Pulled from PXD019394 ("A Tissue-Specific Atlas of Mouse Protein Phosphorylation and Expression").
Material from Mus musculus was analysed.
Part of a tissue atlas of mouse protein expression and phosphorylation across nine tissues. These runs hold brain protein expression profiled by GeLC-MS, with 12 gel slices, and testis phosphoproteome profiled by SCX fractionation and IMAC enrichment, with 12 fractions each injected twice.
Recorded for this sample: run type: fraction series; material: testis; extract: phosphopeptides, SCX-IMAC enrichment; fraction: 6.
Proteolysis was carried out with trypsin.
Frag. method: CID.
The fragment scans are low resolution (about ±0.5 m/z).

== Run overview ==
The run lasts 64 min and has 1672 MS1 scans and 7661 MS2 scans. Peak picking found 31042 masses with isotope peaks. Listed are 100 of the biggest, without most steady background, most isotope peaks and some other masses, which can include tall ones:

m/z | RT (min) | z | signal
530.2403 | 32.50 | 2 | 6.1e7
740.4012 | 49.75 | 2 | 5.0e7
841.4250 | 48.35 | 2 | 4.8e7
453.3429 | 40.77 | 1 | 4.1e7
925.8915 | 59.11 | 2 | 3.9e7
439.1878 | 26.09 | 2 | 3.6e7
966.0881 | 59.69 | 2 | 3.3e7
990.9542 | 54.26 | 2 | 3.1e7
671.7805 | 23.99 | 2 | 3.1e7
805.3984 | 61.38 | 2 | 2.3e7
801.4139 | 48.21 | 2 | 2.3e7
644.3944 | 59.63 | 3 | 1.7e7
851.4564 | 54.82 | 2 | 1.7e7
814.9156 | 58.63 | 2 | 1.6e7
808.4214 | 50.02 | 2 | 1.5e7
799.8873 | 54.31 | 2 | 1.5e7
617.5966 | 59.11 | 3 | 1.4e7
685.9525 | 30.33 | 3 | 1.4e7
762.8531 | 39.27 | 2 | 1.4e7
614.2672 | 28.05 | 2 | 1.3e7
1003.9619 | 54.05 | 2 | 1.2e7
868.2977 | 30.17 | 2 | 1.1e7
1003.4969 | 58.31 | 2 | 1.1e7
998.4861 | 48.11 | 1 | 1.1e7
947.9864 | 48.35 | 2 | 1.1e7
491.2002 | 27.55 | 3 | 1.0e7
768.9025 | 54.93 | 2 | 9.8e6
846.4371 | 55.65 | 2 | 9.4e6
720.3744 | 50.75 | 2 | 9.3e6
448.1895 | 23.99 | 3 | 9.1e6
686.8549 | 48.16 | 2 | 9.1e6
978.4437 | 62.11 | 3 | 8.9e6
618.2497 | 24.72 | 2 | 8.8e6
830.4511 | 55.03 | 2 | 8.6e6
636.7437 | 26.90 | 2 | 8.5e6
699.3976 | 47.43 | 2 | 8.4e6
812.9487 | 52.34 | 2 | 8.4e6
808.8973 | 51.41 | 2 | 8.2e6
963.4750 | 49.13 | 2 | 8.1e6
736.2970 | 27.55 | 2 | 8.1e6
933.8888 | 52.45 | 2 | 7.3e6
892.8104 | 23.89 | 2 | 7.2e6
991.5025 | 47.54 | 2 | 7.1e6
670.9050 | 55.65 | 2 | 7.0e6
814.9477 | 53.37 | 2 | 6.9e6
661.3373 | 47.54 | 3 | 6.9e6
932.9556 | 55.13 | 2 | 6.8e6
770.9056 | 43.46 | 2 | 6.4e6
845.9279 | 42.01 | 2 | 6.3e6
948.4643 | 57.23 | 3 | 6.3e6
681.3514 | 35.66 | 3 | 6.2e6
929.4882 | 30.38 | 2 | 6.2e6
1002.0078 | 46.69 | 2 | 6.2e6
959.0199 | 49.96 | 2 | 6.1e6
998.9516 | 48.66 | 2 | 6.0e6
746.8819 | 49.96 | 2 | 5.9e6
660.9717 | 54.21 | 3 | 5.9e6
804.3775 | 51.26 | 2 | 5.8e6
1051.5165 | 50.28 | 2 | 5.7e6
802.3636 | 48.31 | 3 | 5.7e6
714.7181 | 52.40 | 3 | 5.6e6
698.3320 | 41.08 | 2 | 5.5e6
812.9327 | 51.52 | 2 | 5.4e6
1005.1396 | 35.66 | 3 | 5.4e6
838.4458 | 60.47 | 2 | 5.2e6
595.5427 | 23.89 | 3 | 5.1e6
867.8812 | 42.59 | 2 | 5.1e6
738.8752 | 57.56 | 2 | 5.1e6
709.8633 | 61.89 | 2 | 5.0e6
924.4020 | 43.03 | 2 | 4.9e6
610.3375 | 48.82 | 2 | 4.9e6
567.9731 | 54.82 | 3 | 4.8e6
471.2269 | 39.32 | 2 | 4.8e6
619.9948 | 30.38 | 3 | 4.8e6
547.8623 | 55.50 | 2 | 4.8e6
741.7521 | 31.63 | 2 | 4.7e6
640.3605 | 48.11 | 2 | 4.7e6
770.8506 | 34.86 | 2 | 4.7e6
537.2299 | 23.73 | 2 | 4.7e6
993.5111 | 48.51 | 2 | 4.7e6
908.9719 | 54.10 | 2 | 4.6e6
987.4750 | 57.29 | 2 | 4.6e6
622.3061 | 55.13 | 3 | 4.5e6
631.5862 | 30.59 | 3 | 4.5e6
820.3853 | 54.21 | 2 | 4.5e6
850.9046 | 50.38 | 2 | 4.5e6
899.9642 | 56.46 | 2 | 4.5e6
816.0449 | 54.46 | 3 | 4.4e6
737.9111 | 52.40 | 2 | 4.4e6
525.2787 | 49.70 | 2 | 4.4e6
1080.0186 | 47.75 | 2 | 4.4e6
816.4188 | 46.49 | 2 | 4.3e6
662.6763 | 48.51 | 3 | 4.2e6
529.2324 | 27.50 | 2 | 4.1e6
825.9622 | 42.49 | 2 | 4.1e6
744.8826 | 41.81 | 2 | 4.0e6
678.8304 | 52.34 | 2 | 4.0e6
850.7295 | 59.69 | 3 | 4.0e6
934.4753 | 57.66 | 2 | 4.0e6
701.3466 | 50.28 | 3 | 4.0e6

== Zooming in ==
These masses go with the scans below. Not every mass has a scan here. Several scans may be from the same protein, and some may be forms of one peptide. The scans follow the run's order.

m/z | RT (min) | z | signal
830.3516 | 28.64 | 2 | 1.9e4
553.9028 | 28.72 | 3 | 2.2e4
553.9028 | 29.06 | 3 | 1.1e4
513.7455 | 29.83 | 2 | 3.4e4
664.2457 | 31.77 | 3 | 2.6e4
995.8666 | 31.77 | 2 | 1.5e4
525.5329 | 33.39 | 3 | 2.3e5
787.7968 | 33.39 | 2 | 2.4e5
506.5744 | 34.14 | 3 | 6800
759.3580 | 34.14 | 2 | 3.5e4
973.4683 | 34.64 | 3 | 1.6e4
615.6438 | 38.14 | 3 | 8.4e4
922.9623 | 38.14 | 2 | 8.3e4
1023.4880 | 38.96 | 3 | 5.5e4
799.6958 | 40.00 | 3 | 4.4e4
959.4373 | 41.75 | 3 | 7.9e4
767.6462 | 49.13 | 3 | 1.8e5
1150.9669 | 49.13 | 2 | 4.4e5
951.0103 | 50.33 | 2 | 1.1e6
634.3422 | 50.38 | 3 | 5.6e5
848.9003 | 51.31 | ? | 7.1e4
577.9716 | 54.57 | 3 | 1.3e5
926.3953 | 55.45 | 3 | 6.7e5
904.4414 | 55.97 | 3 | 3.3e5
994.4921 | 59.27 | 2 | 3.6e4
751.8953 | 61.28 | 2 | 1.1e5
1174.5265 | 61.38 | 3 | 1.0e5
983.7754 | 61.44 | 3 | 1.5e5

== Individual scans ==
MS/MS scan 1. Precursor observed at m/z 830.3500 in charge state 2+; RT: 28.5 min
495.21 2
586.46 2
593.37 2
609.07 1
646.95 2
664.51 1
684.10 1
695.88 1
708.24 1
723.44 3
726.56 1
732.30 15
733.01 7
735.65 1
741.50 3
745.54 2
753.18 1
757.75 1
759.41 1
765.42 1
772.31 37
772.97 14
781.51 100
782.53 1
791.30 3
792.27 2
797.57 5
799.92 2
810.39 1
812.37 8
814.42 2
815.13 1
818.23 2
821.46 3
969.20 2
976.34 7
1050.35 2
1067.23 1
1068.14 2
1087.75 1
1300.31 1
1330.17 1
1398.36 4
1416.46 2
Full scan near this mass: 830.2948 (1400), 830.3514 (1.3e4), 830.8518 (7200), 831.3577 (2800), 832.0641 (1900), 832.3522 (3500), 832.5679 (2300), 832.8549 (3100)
Labelled peaks: 495.21 = b5-H3PO4, 745.54 = y13++, 781.51 = precursor-H3PO4++, 821.46 = precursor-H2O++, 969.20 = y10-H3PO4, 976.34 = b9-H3PO4, 1398.36 = b13-H2O
Match: GIVRS(+79.97)PC(+57.02)GS(+79.97)PTGSPK [0.95]

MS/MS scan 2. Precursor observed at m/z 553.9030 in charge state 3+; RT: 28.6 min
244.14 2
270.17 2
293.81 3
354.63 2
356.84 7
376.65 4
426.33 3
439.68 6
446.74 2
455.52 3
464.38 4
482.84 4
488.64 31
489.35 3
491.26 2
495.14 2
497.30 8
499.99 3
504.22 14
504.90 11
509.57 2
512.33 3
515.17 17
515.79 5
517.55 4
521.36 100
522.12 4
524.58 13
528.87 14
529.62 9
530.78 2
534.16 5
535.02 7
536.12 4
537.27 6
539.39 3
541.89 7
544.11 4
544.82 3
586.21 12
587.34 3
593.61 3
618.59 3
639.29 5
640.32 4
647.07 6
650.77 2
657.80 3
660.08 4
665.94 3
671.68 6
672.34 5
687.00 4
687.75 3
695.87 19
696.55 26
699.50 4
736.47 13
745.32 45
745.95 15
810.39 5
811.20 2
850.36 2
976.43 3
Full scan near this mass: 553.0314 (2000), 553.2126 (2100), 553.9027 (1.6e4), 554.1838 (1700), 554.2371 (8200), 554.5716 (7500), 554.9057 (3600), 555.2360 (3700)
Labelled peaks: 244.14 = y2, 270.17 = b3, 376.65 = b7-H3PO4++, 426.33 = b4, 488.64 = b9-H3PO4++, 521.36 = precursor-H3PO4+++, 528.87 = b9-H2O++, 537.27 = b10-H3PO4++, 586.21 = y6 or b10++, 660.08 = b13-H3PO4++, 672.34 = b6-H2O, 695.87 = y12++, 736.47 = y13-H2O++, 745.32 = y13++, 810.39 = y8, 811.20 = y8 isotope, 850.36 = b7, 976.43 = b9-H3PO4
Match: GIVRS(+79.97)PC(+57.02)GS(+79.97)PTGSPK [0.98]

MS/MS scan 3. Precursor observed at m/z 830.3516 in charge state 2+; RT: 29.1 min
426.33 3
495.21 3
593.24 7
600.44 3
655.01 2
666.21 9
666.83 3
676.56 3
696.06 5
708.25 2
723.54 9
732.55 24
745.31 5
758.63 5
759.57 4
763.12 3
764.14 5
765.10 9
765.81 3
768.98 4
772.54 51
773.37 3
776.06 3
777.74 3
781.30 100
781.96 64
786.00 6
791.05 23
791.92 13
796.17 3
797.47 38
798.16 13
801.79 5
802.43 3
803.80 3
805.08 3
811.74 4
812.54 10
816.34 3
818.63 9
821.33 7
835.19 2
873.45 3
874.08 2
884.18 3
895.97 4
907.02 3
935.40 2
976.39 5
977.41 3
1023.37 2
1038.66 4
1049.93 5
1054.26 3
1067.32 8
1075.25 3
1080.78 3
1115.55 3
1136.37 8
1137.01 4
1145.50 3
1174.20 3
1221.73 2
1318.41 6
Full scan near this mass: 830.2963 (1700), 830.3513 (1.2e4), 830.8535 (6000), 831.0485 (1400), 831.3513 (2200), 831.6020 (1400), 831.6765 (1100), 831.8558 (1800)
Labelled peaks: 426.33 = b4, 495.21 = b5-H3PO4, 593.24 = b5, 666.21 = y6, 781.30 = precursor-H3PO4++, 976.39 = b9-H2O, 1067.32 = y10, 1136.37 = y11-H3PO4, 1318.41 = b13-H3PO4
Match: GIVRS(+79.97)PC(+57.02)GSPTGS(+79.97)PK [0.80] / GIVRS(+79.97)PC(+57.02)GSPT(+79.97)GSPK [0.10]
The doubt is over which residue is modified.

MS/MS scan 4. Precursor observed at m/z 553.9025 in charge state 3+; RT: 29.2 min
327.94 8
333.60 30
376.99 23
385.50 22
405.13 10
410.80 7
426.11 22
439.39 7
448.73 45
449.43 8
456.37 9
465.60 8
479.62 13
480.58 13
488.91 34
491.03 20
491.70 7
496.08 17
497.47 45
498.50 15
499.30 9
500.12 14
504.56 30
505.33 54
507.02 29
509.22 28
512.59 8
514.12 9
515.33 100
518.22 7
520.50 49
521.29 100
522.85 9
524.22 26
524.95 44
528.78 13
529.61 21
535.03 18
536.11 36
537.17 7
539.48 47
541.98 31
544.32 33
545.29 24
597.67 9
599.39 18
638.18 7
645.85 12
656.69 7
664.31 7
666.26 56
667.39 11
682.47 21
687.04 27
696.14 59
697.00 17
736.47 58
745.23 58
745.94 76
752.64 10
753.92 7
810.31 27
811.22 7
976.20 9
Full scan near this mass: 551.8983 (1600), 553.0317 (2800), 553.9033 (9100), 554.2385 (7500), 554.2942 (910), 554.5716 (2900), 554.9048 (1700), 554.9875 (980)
The same precursor as scan 2. A modification may sit on another residue here, which would move the fragments between the two sites. The peaks in common include that scan's y8, y12++ and y13++.
Labelled peaks: 333.60 = y6++, 376.99 = b7-H3PO4++ or y7++, 426.11 = b4 or b7++, 448.73 = b9-H3PO4++, 521.29 = precursor-H3PO4+++, 666.26 = y6, 667.39 = y6 isotope, 696.14 = y12++, 745.23 = y13++, 810.31 = y8, 811.22 = y8 isotope
Match: GIVRS(+79.97)PC(+57.02)GSPTGS(+79.97)PK [0.55] / GIVRSPC(+57.02)GS(+79.97)PTGS(+79.97)PK [0.35]
The doubt is over which residue is modified.

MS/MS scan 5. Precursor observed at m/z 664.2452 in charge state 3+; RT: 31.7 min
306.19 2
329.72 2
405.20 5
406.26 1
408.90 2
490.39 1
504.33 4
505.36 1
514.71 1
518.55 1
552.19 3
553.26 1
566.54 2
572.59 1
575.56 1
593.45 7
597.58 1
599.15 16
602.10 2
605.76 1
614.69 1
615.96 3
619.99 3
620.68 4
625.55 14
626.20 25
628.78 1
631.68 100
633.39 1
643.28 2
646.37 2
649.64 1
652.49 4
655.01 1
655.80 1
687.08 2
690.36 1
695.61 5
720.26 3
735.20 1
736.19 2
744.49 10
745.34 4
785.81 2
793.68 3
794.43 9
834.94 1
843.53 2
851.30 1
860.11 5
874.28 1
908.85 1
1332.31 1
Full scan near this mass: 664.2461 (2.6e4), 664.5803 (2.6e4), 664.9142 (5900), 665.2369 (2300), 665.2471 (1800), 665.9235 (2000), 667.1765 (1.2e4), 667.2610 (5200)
Labelled peaks: 306.19 = y2, 405.20 = y3, 406.26 = y3 isotope, 408.90 = y8-H3PO4++, 504.33 = y4, 505.36 = y4 isotope, 552.19 = b5, 553.26 = b5 isotope, 631.68 = precursor-H3PO4+++, 695.61 = b13-H3PO4++, 720.26 = y12++, 744.49 = b13++, 793.68 = b14++, 860.11 = b16-H3PO4++
Match: AHEDVS(+79.97)EDNGS(+79.97)GEVVMR [0.99]

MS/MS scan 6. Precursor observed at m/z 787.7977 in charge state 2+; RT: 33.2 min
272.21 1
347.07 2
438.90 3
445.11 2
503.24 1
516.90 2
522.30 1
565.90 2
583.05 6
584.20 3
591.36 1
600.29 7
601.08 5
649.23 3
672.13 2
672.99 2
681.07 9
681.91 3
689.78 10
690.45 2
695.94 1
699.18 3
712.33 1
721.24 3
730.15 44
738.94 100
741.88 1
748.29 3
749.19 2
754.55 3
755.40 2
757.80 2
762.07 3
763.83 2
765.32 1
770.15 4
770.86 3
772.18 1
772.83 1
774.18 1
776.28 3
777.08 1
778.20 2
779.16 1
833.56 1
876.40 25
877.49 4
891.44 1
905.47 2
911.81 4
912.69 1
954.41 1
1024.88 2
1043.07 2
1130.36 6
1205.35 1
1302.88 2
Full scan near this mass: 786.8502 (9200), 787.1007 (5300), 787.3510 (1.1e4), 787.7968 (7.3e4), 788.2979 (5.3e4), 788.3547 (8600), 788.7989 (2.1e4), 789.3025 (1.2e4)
Labelled peaks: 347.07 = b3-H3PO4, 438.90 = y7++, 565.90 = y9++, 600.29 = y10-H3PO4++, 601.08 = b5-H3PO4, 649.23 = y10++, 681.07 = b5-H2O, 699.18 = b5, 738.94 = precursor-H3PO4++, 876.40 = y7, 877.49 = y7 isotope, 1130.36 = y9, 1205.35 = b10-H3PO4
Match: NYS(+79.97)SS(+79.97)PPC(+57.02)HLPR [0.90] / NYS(+79.97)S(+79.97)SPPC(+57.02)HLPR [0.05]
The doubt is over which residue is modified.

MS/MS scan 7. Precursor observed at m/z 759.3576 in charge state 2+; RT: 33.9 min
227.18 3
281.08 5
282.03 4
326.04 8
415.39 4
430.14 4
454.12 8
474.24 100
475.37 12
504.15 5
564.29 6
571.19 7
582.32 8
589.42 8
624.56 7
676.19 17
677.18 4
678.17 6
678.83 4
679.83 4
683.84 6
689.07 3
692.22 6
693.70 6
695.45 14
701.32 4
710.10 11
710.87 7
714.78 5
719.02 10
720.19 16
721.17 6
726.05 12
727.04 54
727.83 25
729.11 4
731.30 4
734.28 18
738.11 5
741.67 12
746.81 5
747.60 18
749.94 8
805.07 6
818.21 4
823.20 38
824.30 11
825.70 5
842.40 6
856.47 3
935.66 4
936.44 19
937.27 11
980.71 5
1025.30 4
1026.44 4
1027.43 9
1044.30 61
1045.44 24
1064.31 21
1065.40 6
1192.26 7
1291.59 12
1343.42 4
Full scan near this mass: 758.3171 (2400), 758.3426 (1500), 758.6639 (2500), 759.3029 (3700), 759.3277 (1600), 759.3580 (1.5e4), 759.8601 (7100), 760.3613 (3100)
Labelled peaks: 227.18 = b2, 326.04 = b3, 454.12 = b4, 474.24 = y4, 475.37 = y4 isotope, 564.29 = b5-H2O, 571.19 = y5-H2O, 582.32 = b5, 589.42 = y5, 676.19 = y6, 677.18 = y6 isotope, 695.45 = b6, 823.20 = y7, 842.40 = b7, 936.44 = y8, 937.27 = y8 isotope, 1027.43 = b9-NH3, 1044.30 = b9, 1045.44 = b9 isotope, 1064.31 = y9, 1065.40 = y9 isotope, 1291.59 = y11, 1343.42 = b12
Match: PEVQQIM(+15.99)SDPAMR [0.99]

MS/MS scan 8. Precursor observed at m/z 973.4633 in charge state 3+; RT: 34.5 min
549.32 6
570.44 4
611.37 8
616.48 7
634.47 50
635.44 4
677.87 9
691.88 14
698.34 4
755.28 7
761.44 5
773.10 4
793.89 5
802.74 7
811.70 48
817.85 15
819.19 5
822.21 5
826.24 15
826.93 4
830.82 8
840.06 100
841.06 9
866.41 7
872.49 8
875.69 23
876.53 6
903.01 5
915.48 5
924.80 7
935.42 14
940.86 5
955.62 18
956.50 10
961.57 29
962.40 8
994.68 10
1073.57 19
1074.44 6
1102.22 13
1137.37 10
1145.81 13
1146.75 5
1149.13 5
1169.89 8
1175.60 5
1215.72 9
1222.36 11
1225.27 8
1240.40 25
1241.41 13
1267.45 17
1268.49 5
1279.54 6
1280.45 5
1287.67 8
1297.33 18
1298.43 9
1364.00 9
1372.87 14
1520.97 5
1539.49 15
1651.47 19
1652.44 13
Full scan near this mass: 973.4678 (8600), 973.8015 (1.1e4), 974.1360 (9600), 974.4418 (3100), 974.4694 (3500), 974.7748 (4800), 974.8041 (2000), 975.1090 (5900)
Labelled peaks: 549.32 = y11++, 634.47 = y13++, 677.87 = y14++, 755.28 = b10-H2O, 773.10 = b10, 811.70 = y17++, 826.24 = b20++, 830.82 = y18-H2O++, 840.06 = y18++, 866.41 = y19-H2O++, 875.69 = y19++, 1073.57 = y23++, 1102.22 = y24++, 1137.37 = y12-NH3 or b27-H2O++, 1145.81 = y25++, 1222.36 = b15-H2O, 1240.40 = b15, 1241.41 = b15 isotope, 1267.45 = y13, 1268.49 = y13 isotope, 1287.67 = b30++, 1297.33 = b16, 1298.43 = b16 isotope, 1372.87 = b32++, 1651.47 = b20, 1652.44 = b20 isotope
Match: GPTGSAGTSGP(+15.99)P(+15.99)GLAGPP(+15.99)GSP(+15.99)GPQGSTGPQGIR [0.40]

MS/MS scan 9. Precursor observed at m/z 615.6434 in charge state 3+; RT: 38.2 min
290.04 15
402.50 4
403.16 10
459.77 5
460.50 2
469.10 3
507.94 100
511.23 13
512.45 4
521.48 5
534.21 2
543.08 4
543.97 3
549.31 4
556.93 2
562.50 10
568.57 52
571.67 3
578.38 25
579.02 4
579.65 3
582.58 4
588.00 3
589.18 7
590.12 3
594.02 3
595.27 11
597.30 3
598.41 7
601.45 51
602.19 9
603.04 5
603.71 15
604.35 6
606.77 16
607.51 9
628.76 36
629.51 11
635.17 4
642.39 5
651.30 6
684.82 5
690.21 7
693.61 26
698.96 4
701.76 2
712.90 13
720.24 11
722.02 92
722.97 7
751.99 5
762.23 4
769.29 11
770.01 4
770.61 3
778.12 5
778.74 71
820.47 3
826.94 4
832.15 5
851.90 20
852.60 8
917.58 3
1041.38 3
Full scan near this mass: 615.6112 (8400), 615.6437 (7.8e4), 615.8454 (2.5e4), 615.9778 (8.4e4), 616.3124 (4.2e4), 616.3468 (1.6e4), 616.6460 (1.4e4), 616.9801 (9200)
Labelled peaks: 290.04 = b2, 403.16 = b3, 568.57 = y16+++, 578.38 = y11++, 589.18 = b5, 590.12 = b5 isotope, 628.76 = y12++, 690.21 = b6, 693.61 = y13++, 712.90 = y14-H2O++, 720.24 = b14-NH3++ or b14-H2O++, 722.02 = y14++, 769.29 = y15-H2O++, 778.74 = y15++, 851.90 = y16++, 1041.38 = y10
Match: (+43.01)-VM(+15.99)LGETNPADSKPGTIR [0.90]

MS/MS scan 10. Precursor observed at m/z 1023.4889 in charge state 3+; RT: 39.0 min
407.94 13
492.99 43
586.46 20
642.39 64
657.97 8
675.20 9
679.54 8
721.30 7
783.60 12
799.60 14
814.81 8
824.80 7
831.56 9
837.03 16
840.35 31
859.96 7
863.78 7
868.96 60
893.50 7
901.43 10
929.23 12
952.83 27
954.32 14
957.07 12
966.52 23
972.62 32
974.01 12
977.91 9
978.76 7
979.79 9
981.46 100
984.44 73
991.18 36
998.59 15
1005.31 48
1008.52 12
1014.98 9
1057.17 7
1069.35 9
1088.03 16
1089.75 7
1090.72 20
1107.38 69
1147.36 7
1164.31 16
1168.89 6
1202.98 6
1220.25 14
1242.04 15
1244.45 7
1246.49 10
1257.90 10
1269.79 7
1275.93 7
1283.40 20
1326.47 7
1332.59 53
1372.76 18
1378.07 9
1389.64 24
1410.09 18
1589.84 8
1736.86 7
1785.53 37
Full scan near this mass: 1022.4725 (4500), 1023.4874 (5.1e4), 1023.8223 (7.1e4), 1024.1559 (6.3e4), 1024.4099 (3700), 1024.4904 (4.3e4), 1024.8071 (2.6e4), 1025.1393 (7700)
Labelled peaks: 407.94 = y8++, 492.99 = y10++, 586.46 = y6, 642.39 = y13++, 840.35 = y17++, 859.96 = y18-H2O++, 868.96 = y18++, 893.50 = b20++, 952.83 = y20++, 981.46 = y21++, 984.44 = y10, 1008.52 = b11, 1088.03 = y24++, 1107.38 = b12, 1147.36 = b13-NH3, 1164.31 = b13, 1242.04 = b27++, 1283.40 = y13, 1332.59 = b15, 1389.64 = b16, 1736.86 = y18, 1785.53 = b20
Match: GPQGLQGQQGGVGPAGPP(+15.99)GEP(+15.99)GEP(+15.99)GPMGPIGSR [0.30] / GPQGLQGQQGGVGPAGP(+15.99)PGEP(+15.99)GEP(+15.99)GPMGPIGSR [0.05]
The doubt is over which residue is modified.

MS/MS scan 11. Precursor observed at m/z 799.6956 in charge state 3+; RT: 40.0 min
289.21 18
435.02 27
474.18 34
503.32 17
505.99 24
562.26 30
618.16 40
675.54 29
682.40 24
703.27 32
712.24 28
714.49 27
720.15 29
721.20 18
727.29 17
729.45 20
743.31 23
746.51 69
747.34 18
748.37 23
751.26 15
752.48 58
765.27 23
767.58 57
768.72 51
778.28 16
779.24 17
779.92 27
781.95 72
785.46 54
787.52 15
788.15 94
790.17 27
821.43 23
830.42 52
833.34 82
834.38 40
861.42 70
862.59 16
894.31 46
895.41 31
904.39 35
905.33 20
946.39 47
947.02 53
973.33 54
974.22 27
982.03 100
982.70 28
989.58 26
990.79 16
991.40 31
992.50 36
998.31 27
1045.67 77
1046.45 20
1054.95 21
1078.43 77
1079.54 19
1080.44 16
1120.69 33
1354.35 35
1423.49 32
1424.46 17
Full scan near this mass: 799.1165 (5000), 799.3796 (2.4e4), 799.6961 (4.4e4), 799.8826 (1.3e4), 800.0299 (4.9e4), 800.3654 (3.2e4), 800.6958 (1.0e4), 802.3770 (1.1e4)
Labelled peaks: 289.21 = y2, 435.02 = b3, 503.32 = y4, 505.99 = b4, 618.16 = y5, 712.24 = b12++, 720.15 = b6-H2O, 743.31 = y13-H2O++, 746.51 = y6, 747.34 = y6 isotope, 752.48 = y13++, 821.43 = y14-H2O++, 830.42 = y14++, 861.42 = y7, 862.59 = y7 isotope, 894.31 = b7, 895.41 = b7 isotope, 946.39 = y16++, 982.03 = y17++, 989.58 = b17-H2O++, 991.40 = b8, 998.31 = b17++, 1120.69 = y19++, 1423.49 = b12, 1424.46 = b12 isotope
Match: (+43.01)-NNYATMRPDSTEIDQDTINR [0.85]

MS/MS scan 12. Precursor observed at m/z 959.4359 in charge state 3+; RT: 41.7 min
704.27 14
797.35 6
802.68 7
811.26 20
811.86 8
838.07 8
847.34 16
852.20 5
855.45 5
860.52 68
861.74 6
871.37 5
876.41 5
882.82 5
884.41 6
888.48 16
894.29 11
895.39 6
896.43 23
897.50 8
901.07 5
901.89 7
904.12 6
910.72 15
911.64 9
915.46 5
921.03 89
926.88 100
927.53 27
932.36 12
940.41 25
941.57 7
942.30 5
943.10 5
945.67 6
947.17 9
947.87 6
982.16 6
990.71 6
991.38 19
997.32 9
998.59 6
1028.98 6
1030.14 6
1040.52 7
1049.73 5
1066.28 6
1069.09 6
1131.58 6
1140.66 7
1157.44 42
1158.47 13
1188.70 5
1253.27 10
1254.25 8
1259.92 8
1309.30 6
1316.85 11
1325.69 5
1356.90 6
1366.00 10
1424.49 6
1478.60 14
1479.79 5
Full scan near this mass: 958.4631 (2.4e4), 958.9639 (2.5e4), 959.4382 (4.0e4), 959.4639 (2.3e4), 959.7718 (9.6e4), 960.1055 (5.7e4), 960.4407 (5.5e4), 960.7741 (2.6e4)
Labelled peaks: 704.27 = y6, 797.35 = b7, 811.26 = y15-H3PO4++, 811.86 = y14++, 847.34 = b16-H3PO4++, 860.52 = y15++, 871.37 = y7, 896.43 = b8, 897.50 = b8 isotope, 910.72 = b17-H3PO4++, 926.88 = precursor-H3PO4+++, 940.41 = y16++, 991.38 = y18-H3PO4++ or y17++, 997.32 = b9, 1040.52 = y18++, 1157.44 = b10, 1158.47 = b10 isotope, 1253.27 = y22++, 1259.92 = b23-H3PO4++, 1316.85 = b24-H3PO4++, 1325.69 = b12, 1366.00 = b24++
Match: LTRPESLVTC(+57.02)PAQGS(+79.97)LQSS(+79.97)PAM(+15.99)EIK [0.75] / LTRPESLVTC(+57.02)PAQGSLQS(+79.97)S(+79.97)PAM(+15.99)EIK [0.20]
The doubt is over which residue is modified.

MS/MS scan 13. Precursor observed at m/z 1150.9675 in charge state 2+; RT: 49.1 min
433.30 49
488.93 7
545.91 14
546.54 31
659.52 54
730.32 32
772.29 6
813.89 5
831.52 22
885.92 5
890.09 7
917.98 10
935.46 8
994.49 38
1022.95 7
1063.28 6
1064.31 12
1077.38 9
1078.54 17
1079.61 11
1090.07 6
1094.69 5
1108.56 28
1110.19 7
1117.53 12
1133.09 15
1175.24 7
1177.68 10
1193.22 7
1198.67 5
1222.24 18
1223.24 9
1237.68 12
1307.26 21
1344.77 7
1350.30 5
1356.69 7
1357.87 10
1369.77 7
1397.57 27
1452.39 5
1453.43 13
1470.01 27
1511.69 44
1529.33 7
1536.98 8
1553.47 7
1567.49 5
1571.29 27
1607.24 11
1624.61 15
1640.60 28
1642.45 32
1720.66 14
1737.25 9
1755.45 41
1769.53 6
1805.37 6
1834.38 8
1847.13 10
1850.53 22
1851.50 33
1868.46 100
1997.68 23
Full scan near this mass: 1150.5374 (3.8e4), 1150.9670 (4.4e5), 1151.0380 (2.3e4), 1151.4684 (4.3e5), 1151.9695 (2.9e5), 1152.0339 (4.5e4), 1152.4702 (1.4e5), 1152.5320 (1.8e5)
Labelled peaks: 433.30 = y3, 546.54 = y4, 659.52 = y5, 730.32 = y6, 772.29 = b6-H2O, 831.52 = y7, 994.49 = y8, 1064.31 = b8, 1108.56 = y9, 1175.24 = b9-H2O, 1193.22 = b9, 1237.68 = y10, 1307.26 = b10, 1397.57 = y11, 1452.39 = b11-H2O, 1453.43 = b11-NH3, 1511.69 = y12, 1553.47 = b12-H2O, 1571.29 = b12, 1624.61 = b13-H2O, 1640.60 = y13, 1642.45 = b13, 1755.45 = b14, 1769.53 = y14, 1850.53 = b15-H2O, 1868.46 = b15, 1997.68 = b16
Match: DWDDEENC(+57.02)ENYTALIEER [0.99]

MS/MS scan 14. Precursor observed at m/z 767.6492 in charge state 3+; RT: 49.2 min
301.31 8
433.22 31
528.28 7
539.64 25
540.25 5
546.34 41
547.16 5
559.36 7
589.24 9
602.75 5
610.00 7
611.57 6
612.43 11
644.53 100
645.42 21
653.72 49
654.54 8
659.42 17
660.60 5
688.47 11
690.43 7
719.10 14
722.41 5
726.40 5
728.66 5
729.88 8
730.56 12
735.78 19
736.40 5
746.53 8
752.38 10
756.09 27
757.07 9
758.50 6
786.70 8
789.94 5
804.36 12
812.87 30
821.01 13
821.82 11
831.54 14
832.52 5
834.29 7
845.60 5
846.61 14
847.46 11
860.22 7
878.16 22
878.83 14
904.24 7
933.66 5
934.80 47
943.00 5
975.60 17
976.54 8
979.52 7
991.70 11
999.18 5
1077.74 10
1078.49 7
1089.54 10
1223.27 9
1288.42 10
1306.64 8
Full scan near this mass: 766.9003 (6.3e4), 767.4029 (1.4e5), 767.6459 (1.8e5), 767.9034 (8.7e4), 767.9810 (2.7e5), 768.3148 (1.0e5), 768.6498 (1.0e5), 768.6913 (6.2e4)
Same neutral mass as scan 13, in a different charge state and at about the same time. The peaks in common include that scan's y3, y4, y5, y6 and y7.
Labelled peaks: 433.22 = y3, 528.28 = y4-H2O, 546.34 = y4, 547.16 = y4 isotope, 653.72 = b10++, 659.42 = y5, 660.60 = y5 isotope, 690.43 = y11-H2O++, 730.56 = y6, 735.78 = b11++, 812.87 = b13-H2O++, 821.01 = y13++, 831.54 = y7, 832.52 = y7 isotope, 904.24 = b7, 934.80 = b15++, 943.00 = y15++
Match: DWDDEENC(+57.02)ENYTALIEER [0.99]

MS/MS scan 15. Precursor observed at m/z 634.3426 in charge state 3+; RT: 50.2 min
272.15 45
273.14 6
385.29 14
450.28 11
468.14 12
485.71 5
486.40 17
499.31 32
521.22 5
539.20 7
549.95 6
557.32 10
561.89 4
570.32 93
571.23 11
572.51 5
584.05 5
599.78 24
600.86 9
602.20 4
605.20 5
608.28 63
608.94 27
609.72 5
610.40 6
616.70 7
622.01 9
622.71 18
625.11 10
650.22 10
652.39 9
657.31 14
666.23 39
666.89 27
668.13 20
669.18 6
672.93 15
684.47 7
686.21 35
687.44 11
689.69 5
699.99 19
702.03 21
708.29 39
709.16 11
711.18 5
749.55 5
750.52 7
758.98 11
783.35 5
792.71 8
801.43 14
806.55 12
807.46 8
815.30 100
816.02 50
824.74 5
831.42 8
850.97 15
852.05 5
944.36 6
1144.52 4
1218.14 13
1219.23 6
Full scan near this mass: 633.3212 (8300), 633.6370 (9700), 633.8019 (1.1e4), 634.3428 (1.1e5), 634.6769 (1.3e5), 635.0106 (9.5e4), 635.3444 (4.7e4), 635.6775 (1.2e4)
Labelled peaks: 272.15 = y2, 385.29 = y3, 486.40 = y9++ or b5, 499.31 = y4, 557.32 = b6, 570.32 = y5, 571.23 = y5 isotope, 599.78 = y11-NH3++ or y11-H2O++, 608.28 = y11++, 657.31 = b13-H2O++, 666.23 = b13++, 672.93 = y12++, 702.03 = b14++, 708.29 = y13++, 758.98 = b15++, 783.35 = b8, 801.43 = y15++, 806.55 = b16-H2O++, 815.30 = b16++, 850.97 = y16++
Match: VTVSVAEPFSSNIANIPR [0.99]

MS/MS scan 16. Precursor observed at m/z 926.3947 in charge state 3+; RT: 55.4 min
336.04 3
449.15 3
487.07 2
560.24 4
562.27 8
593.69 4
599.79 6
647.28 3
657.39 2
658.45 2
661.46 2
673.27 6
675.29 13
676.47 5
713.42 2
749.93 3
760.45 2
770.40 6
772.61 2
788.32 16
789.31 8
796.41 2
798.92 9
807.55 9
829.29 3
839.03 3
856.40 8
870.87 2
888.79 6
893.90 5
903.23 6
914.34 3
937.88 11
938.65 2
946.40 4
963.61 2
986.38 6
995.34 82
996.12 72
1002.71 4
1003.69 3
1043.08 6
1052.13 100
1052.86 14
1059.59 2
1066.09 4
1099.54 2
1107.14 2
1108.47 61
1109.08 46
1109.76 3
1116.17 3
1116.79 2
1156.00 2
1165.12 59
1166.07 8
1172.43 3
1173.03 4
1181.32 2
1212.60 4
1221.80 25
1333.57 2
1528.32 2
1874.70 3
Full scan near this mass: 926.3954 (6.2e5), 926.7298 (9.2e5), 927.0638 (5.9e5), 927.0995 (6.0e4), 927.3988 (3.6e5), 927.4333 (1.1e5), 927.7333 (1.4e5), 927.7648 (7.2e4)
Labelled peaks: 336.04 = b3, 449.15 = b4, 562.27 = b5, 647.28 = a6, 657.39 = b6-H2O, 675.29 = b6, 676.47 = b6 isotope, 749.93 = y13-H3PO4++, 770.40 = b7-H2O, 788.32 = b7, 789.31 = b7 isotope, 798.92 = y13++, 807.55 = y14-H3PO4++, 856.40 = y14++, 888.79 = y15-H3PO4++, 903.23 = b8, 937.88 = y15++, 946.40 = y16-H3PO4++, 986.38 = y16-H2O++, 995.34 = y16++, 1052.13 = y17++, 1059.59 = y18-H3PO4++, 1099.54 = y18-H2O++, 1108.47 = y18++, 1109.76 = b19-H3PO4++, 1116.17 = y19-H3PO4++, 1156.00 = y19-H2O++, 1165.12 = y19++, 1172.43 = y20-H3PO4++, 1181.32 = b10, 1212.60 = y20-H2O++, 1221.80 = y20++, 1874.70 = y15
Match: DGYLLLLDYDS(+79.97)DEEEEQAHSEVK [0.80] / DGYLLLLDYDSDEEEEQAHS(+79.97)EVK [0.20]
The doubt is over which residue is modified.

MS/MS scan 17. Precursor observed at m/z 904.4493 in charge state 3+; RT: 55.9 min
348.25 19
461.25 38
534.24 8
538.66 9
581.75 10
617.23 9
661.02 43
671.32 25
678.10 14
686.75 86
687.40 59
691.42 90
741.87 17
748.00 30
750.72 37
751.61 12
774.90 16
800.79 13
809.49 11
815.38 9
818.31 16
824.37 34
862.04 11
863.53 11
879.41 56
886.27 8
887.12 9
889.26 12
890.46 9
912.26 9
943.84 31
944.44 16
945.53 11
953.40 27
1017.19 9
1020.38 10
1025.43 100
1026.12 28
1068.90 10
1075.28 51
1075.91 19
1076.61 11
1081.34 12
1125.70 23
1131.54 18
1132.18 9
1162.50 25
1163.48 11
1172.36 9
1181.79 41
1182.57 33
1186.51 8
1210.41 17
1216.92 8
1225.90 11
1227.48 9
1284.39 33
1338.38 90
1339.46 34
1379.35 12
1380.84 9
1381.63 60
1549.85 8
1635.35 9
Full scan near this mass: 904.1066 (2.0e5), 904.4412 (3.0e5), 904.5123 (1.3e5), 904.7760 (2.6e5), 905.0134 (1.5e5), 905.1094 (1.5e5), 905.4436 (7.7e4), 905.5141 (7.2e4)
Labelled peaks: 348.25 = y3, 461.25 = y4, 534.24 = a4, 581.75 = y10++, 671.32 = y6, 686.75 = y12++, 741.87 = y13-H2O++, 750.72 = y13++, 774.90 = b12++, 809.49 = b13-H2O++, 815.38 = y14++, 818.31 = b13++, 824.37 = b6, 879.41 = y15++, 943.84 = y16++, 953.40 = b7, 1020.38 = b16++, 1025.43 = y17++, 1068.90 = b17++, 1075.28 = y9 or y18++, 1081.34 = b8, 1125.70 = b18++, 1131.54 = y19++, 1162.50 = y10, 1163.48 = y10 isotope, 1181.79 = b19++, 1210.41 = b9, 1225.90 = b20++, 1338.38 = b10, 1339.46 = b10 isotope
Match: YVWLVYEQEQPLSC(+57.02)DEPILSNK with an M+1 precursor [0.90]

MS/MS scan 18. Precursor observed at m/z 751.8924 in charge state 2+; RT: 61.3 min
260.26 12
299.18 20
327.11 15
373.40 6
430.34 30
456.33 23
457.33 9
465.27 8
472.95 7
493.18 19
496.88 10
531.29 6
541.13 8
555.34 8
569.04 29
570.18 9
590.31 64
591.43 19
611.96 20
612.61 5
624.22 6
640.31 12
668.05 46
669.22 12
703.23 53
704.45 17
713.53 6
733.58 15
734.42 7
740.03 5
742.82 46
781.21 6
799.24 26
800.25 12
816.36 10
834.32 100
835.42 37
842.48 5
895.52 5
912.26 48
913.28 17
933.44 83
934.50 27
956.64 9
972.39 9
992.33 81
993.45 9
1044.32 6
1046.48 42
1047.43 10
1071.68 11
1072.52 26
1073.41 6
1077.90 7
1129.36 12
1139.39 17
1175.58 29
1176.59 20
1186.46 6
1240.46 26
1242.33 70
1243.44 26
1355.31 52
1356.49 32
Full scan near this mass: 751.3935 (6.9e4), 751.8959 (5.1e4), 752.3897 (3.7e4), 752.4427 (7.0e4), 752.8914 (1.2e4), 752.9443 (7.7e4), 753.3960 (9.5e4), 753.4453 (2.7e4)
Labelled peaks: 260.26 = y2, 299.18 = a2, 327.11 = b2, 373.40 = y3, 430.34 = y4, 541.13 = a4, 569.04 = b4, 570.18 = b4 isotope, 590.31 = y5, 591.43 = y5 isotope, 640.31 = a5, 668.05 = b5, 669.22 = b5 isotope, 703.23 = y6, 781.21 = b6-H2O, 799.24 = b6, 800.25 = b6 isotope, 834.32 = y7, 835.42 = y7 isotope, 912.26 = b7, 913.28 = b7 isotope, 933.44 = y8, 934.50 = y8 isotope, 1044.32 = a8, 1046.48 = y9, 1047.43 = y9 isotope, 1072.52 = b8, 1073.41 = b8 isotope, 1129.36 = b9, 1175.58 = y10, 1176.59 = y10 isotope, 1242.33 = b10, 1243.44 = b10 isotope, 1355.31 = b11, 1356.49 = b11 isotope
Match: YYEIVMLC(+57.02)GLLK with an M+1 precursor [0.99]

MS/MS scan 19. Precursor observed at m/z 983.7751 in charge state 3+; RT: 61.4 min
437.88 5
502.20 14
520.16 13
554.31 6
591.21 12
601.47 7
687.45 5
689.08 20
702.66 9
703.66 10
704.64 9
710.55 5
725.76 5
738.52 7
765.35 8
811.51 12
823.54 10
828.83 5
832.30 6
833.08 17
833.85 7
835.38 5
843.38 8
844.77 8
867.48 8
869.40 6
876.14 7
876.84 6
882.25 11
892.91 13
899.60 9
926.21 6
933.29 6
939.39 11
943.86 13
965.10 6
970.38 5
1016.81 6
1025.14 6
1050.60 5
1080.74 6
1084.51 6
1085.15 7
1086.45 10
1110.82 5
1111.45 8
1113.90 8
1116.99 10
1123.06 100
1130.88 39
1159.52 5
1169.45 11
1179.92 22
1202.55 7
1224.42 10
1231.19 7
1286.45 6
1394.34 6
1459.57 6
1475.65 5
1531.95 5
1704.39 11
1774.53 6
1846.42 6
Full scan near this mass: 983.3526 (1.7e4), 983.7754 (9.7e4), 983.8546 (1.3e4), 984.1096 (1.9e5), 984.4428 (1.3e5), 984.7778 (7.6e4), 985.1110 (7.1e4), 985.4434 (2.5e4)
Labelled peaks: no ion series assigned
Match: unknown

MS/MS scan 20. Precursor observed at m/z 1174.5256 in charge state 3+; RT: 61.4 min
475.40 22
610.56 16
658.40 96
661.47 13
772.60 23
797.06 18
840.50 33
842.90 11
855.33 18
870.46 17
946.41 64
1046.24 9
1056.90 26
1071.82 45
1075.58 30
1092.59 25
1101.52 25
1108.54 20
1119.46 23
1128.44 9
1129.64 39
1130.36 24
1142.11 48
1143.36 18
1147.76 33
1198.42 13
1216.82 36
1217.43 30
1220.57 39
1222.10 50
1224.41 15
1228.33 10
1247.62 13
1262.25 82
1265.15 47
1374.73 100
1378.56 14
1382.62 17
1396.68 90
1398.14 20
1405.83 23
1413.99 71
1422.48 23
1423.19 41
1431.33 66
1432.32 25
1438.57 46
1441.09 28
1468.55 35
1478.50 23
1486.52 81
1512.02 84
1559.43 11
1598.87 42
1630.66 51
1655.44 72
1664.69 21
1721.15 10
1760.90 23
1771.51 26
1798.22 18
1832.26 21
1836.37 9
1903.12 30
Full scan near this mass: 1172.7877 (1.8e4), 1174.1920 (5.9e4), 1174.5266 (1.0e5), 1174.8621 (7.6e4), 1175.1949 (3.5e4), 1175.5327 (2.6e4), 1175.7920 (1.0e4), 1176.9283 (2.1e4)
Labelled peaks: 661.47 = y4, 797.06 = y12++, 870.46 = y13++, 1071.82 = y17++, 1130.36 = b21++, 1142.11 = precursor-H3PO4+++, 1198.42 = y19++, 1224.41 = b12, 1262.25 = y9 or y20++, 1374.73 = b25++, 1382.62 = b26-H3PO4++, 1396.68 = y24-H3PO4++, 1431.33 = b26++
Match: SQMDGLIPGVEPREMAAM(+15.99)C(+57.02)LGLAHS(+79.97)LS(+79.97)RYR [0.30] / S(+79.97)QMDGLIPGVEPREMAAM(+15.99)C(+57.02)LGLAHSLS(+79.97)RYR [0.10] / S(+79.97)QMDGLIPGVEPREMAAM(+15.99)C(+57.02)LGLAHS(+79.97)LSRYR [0.10] / SQMDGLIPGVEPREMAAM(+15.99)C(+57.02)LGLAHS(+79.97)LSRY(+79.97)R [0.10]
The doubt is over which residue is modified.

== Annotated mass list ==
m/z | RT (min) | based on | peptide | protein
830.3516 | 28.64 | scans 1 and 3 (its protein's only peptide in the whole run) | GIVRS(+79.97)PC(+57.02)GS(+79.97)PTGSPK | Cblb (rests on one peptide)
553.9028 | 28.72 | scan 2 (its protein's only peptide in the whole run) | GIVRS(+79.97)PC(+57.02)GS(+79.97)PTGSPK | Cblb (rests on one peptide)
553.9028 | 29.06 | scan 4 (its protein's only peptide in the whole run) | GIVRS(+79.97)PC(+57.02)GSPTGS(+79.97)PK (site uncertain) | Cblb (rests on one peptide)
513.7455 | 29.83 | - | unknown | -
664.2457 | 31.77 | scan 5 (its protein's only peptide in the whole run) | AHEDVS(+79.97)EDNGS(+79.97)GEVVMR | Marchf11 (rests on one peptide)
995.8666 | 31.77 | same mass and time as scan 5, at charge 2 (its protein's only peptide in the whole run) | AHEDVS(+79.97)EDNGS(+79.97)GEVVMR | Marchf11 (rests on one peptide)
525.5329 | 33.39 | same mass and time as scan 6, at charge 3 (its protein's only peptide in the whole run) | NYS(+79.97)SS(+79.97)PPC(+57.02)HLPR (site uncertain) | Nfx1 (rests on one peptide)
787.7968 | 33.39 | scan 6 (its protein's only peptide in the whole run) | NYS(+79.97)SS(+79.97)PPC(+57.02)HLPR (site uncertain) | Nfx1 (rests on one peptide)
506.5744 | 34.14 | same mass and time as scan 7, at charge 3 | PEVQQIM(+15.99)SDPAMR | Stip1
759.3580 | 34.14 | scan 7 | PEVQQIM(+15.99)SDPAMR | Stip1
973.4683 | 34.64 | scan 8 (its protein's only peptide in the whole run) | GPTGSAGTSGP(+15.99)P(+15.99)GLAGPP(+15.99)GSP(+15.99)GPQGSTGPQGIR (only a guess) | Col5a2, if the peptide is right (rests on one peptide)
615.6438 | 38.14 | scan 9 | (+43.01)-VM(+15.99)LGETNPADSKPGTIR | Nme2 (or a close relative)
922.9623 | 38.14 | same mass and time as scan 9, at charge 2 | (+43.01)-VM(+15.99)LGETNPADSKPGTIR | Nme2 (or a close relative)
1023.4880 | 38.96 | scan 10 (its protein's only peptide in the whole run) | GPQGLQGQQGGVGPAGPP(+15.99)GEP(+15.99)GEP(+15.99)GPMGPIGSR (only a guess) | Col5a2, if the peptide is right (rests on one peptide)
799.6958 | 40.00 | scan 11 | (+43.01)-NNYATMRPDSTEIDQDTINR | Col6a2
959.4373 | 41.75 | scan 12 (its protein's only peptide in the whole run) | LTRPESLVTC(+57.02)PAQGS(+79.97)LQSS(+79.97)PAM(+15.99)EIK (site uncertain) | Tcfl5 (rests on one peptide)
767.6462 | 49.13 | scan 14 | DWDDEENC(+57.02)ENYTALIEER | Shcbp1l
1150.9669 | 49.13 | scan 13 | DWDDEENC(+57.02)ENYTALIEER | Shcbp1l
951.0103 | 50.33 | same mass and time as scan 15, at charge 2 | VTVSVAEPFSSNIANIPR | Shcbp1l
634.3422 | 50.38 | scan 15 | VTVSVAEPFSSNIANIPR | Shcbp1l
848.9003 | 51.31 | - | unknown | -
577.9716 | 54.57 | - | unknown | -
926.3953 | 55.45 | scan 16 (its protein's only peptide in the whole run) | DGYLLLLDYDS(+79.97)DEEEEQAHSEVK (site uncertain) | Predicted gene 10058 (Q62478) (rests on one peptide)
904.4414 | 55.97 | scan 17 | YVWLVYEQEQPLSC(+57.02)DEPILSNK with an M+1 precursor | Pebp1
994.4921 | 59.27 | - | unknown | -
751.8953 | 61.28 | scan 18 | YYEIVMLC(+57.02)GLLK with an M+1 precursor | Shcbp1l
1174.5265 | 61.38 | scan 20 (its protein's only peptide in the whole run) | SQMDGLIPGVEPREMAAM(+15.99)C(+57.02)LGLAHS(+79.97)LS(+79.97)RYR (only a guess) | Nop58, if the peptide is right (rests on one peptide)
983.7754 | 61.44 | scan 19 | unknown | -

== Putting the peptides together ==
- Scans 13, 14, 15 and 18: 3 peptides of Testicular spindle-associated protein SHCBP1L (Shcbp1l, Q3TTP0). These scans cover residues 186-203, 252-269 and 326-337 of its 639 residues.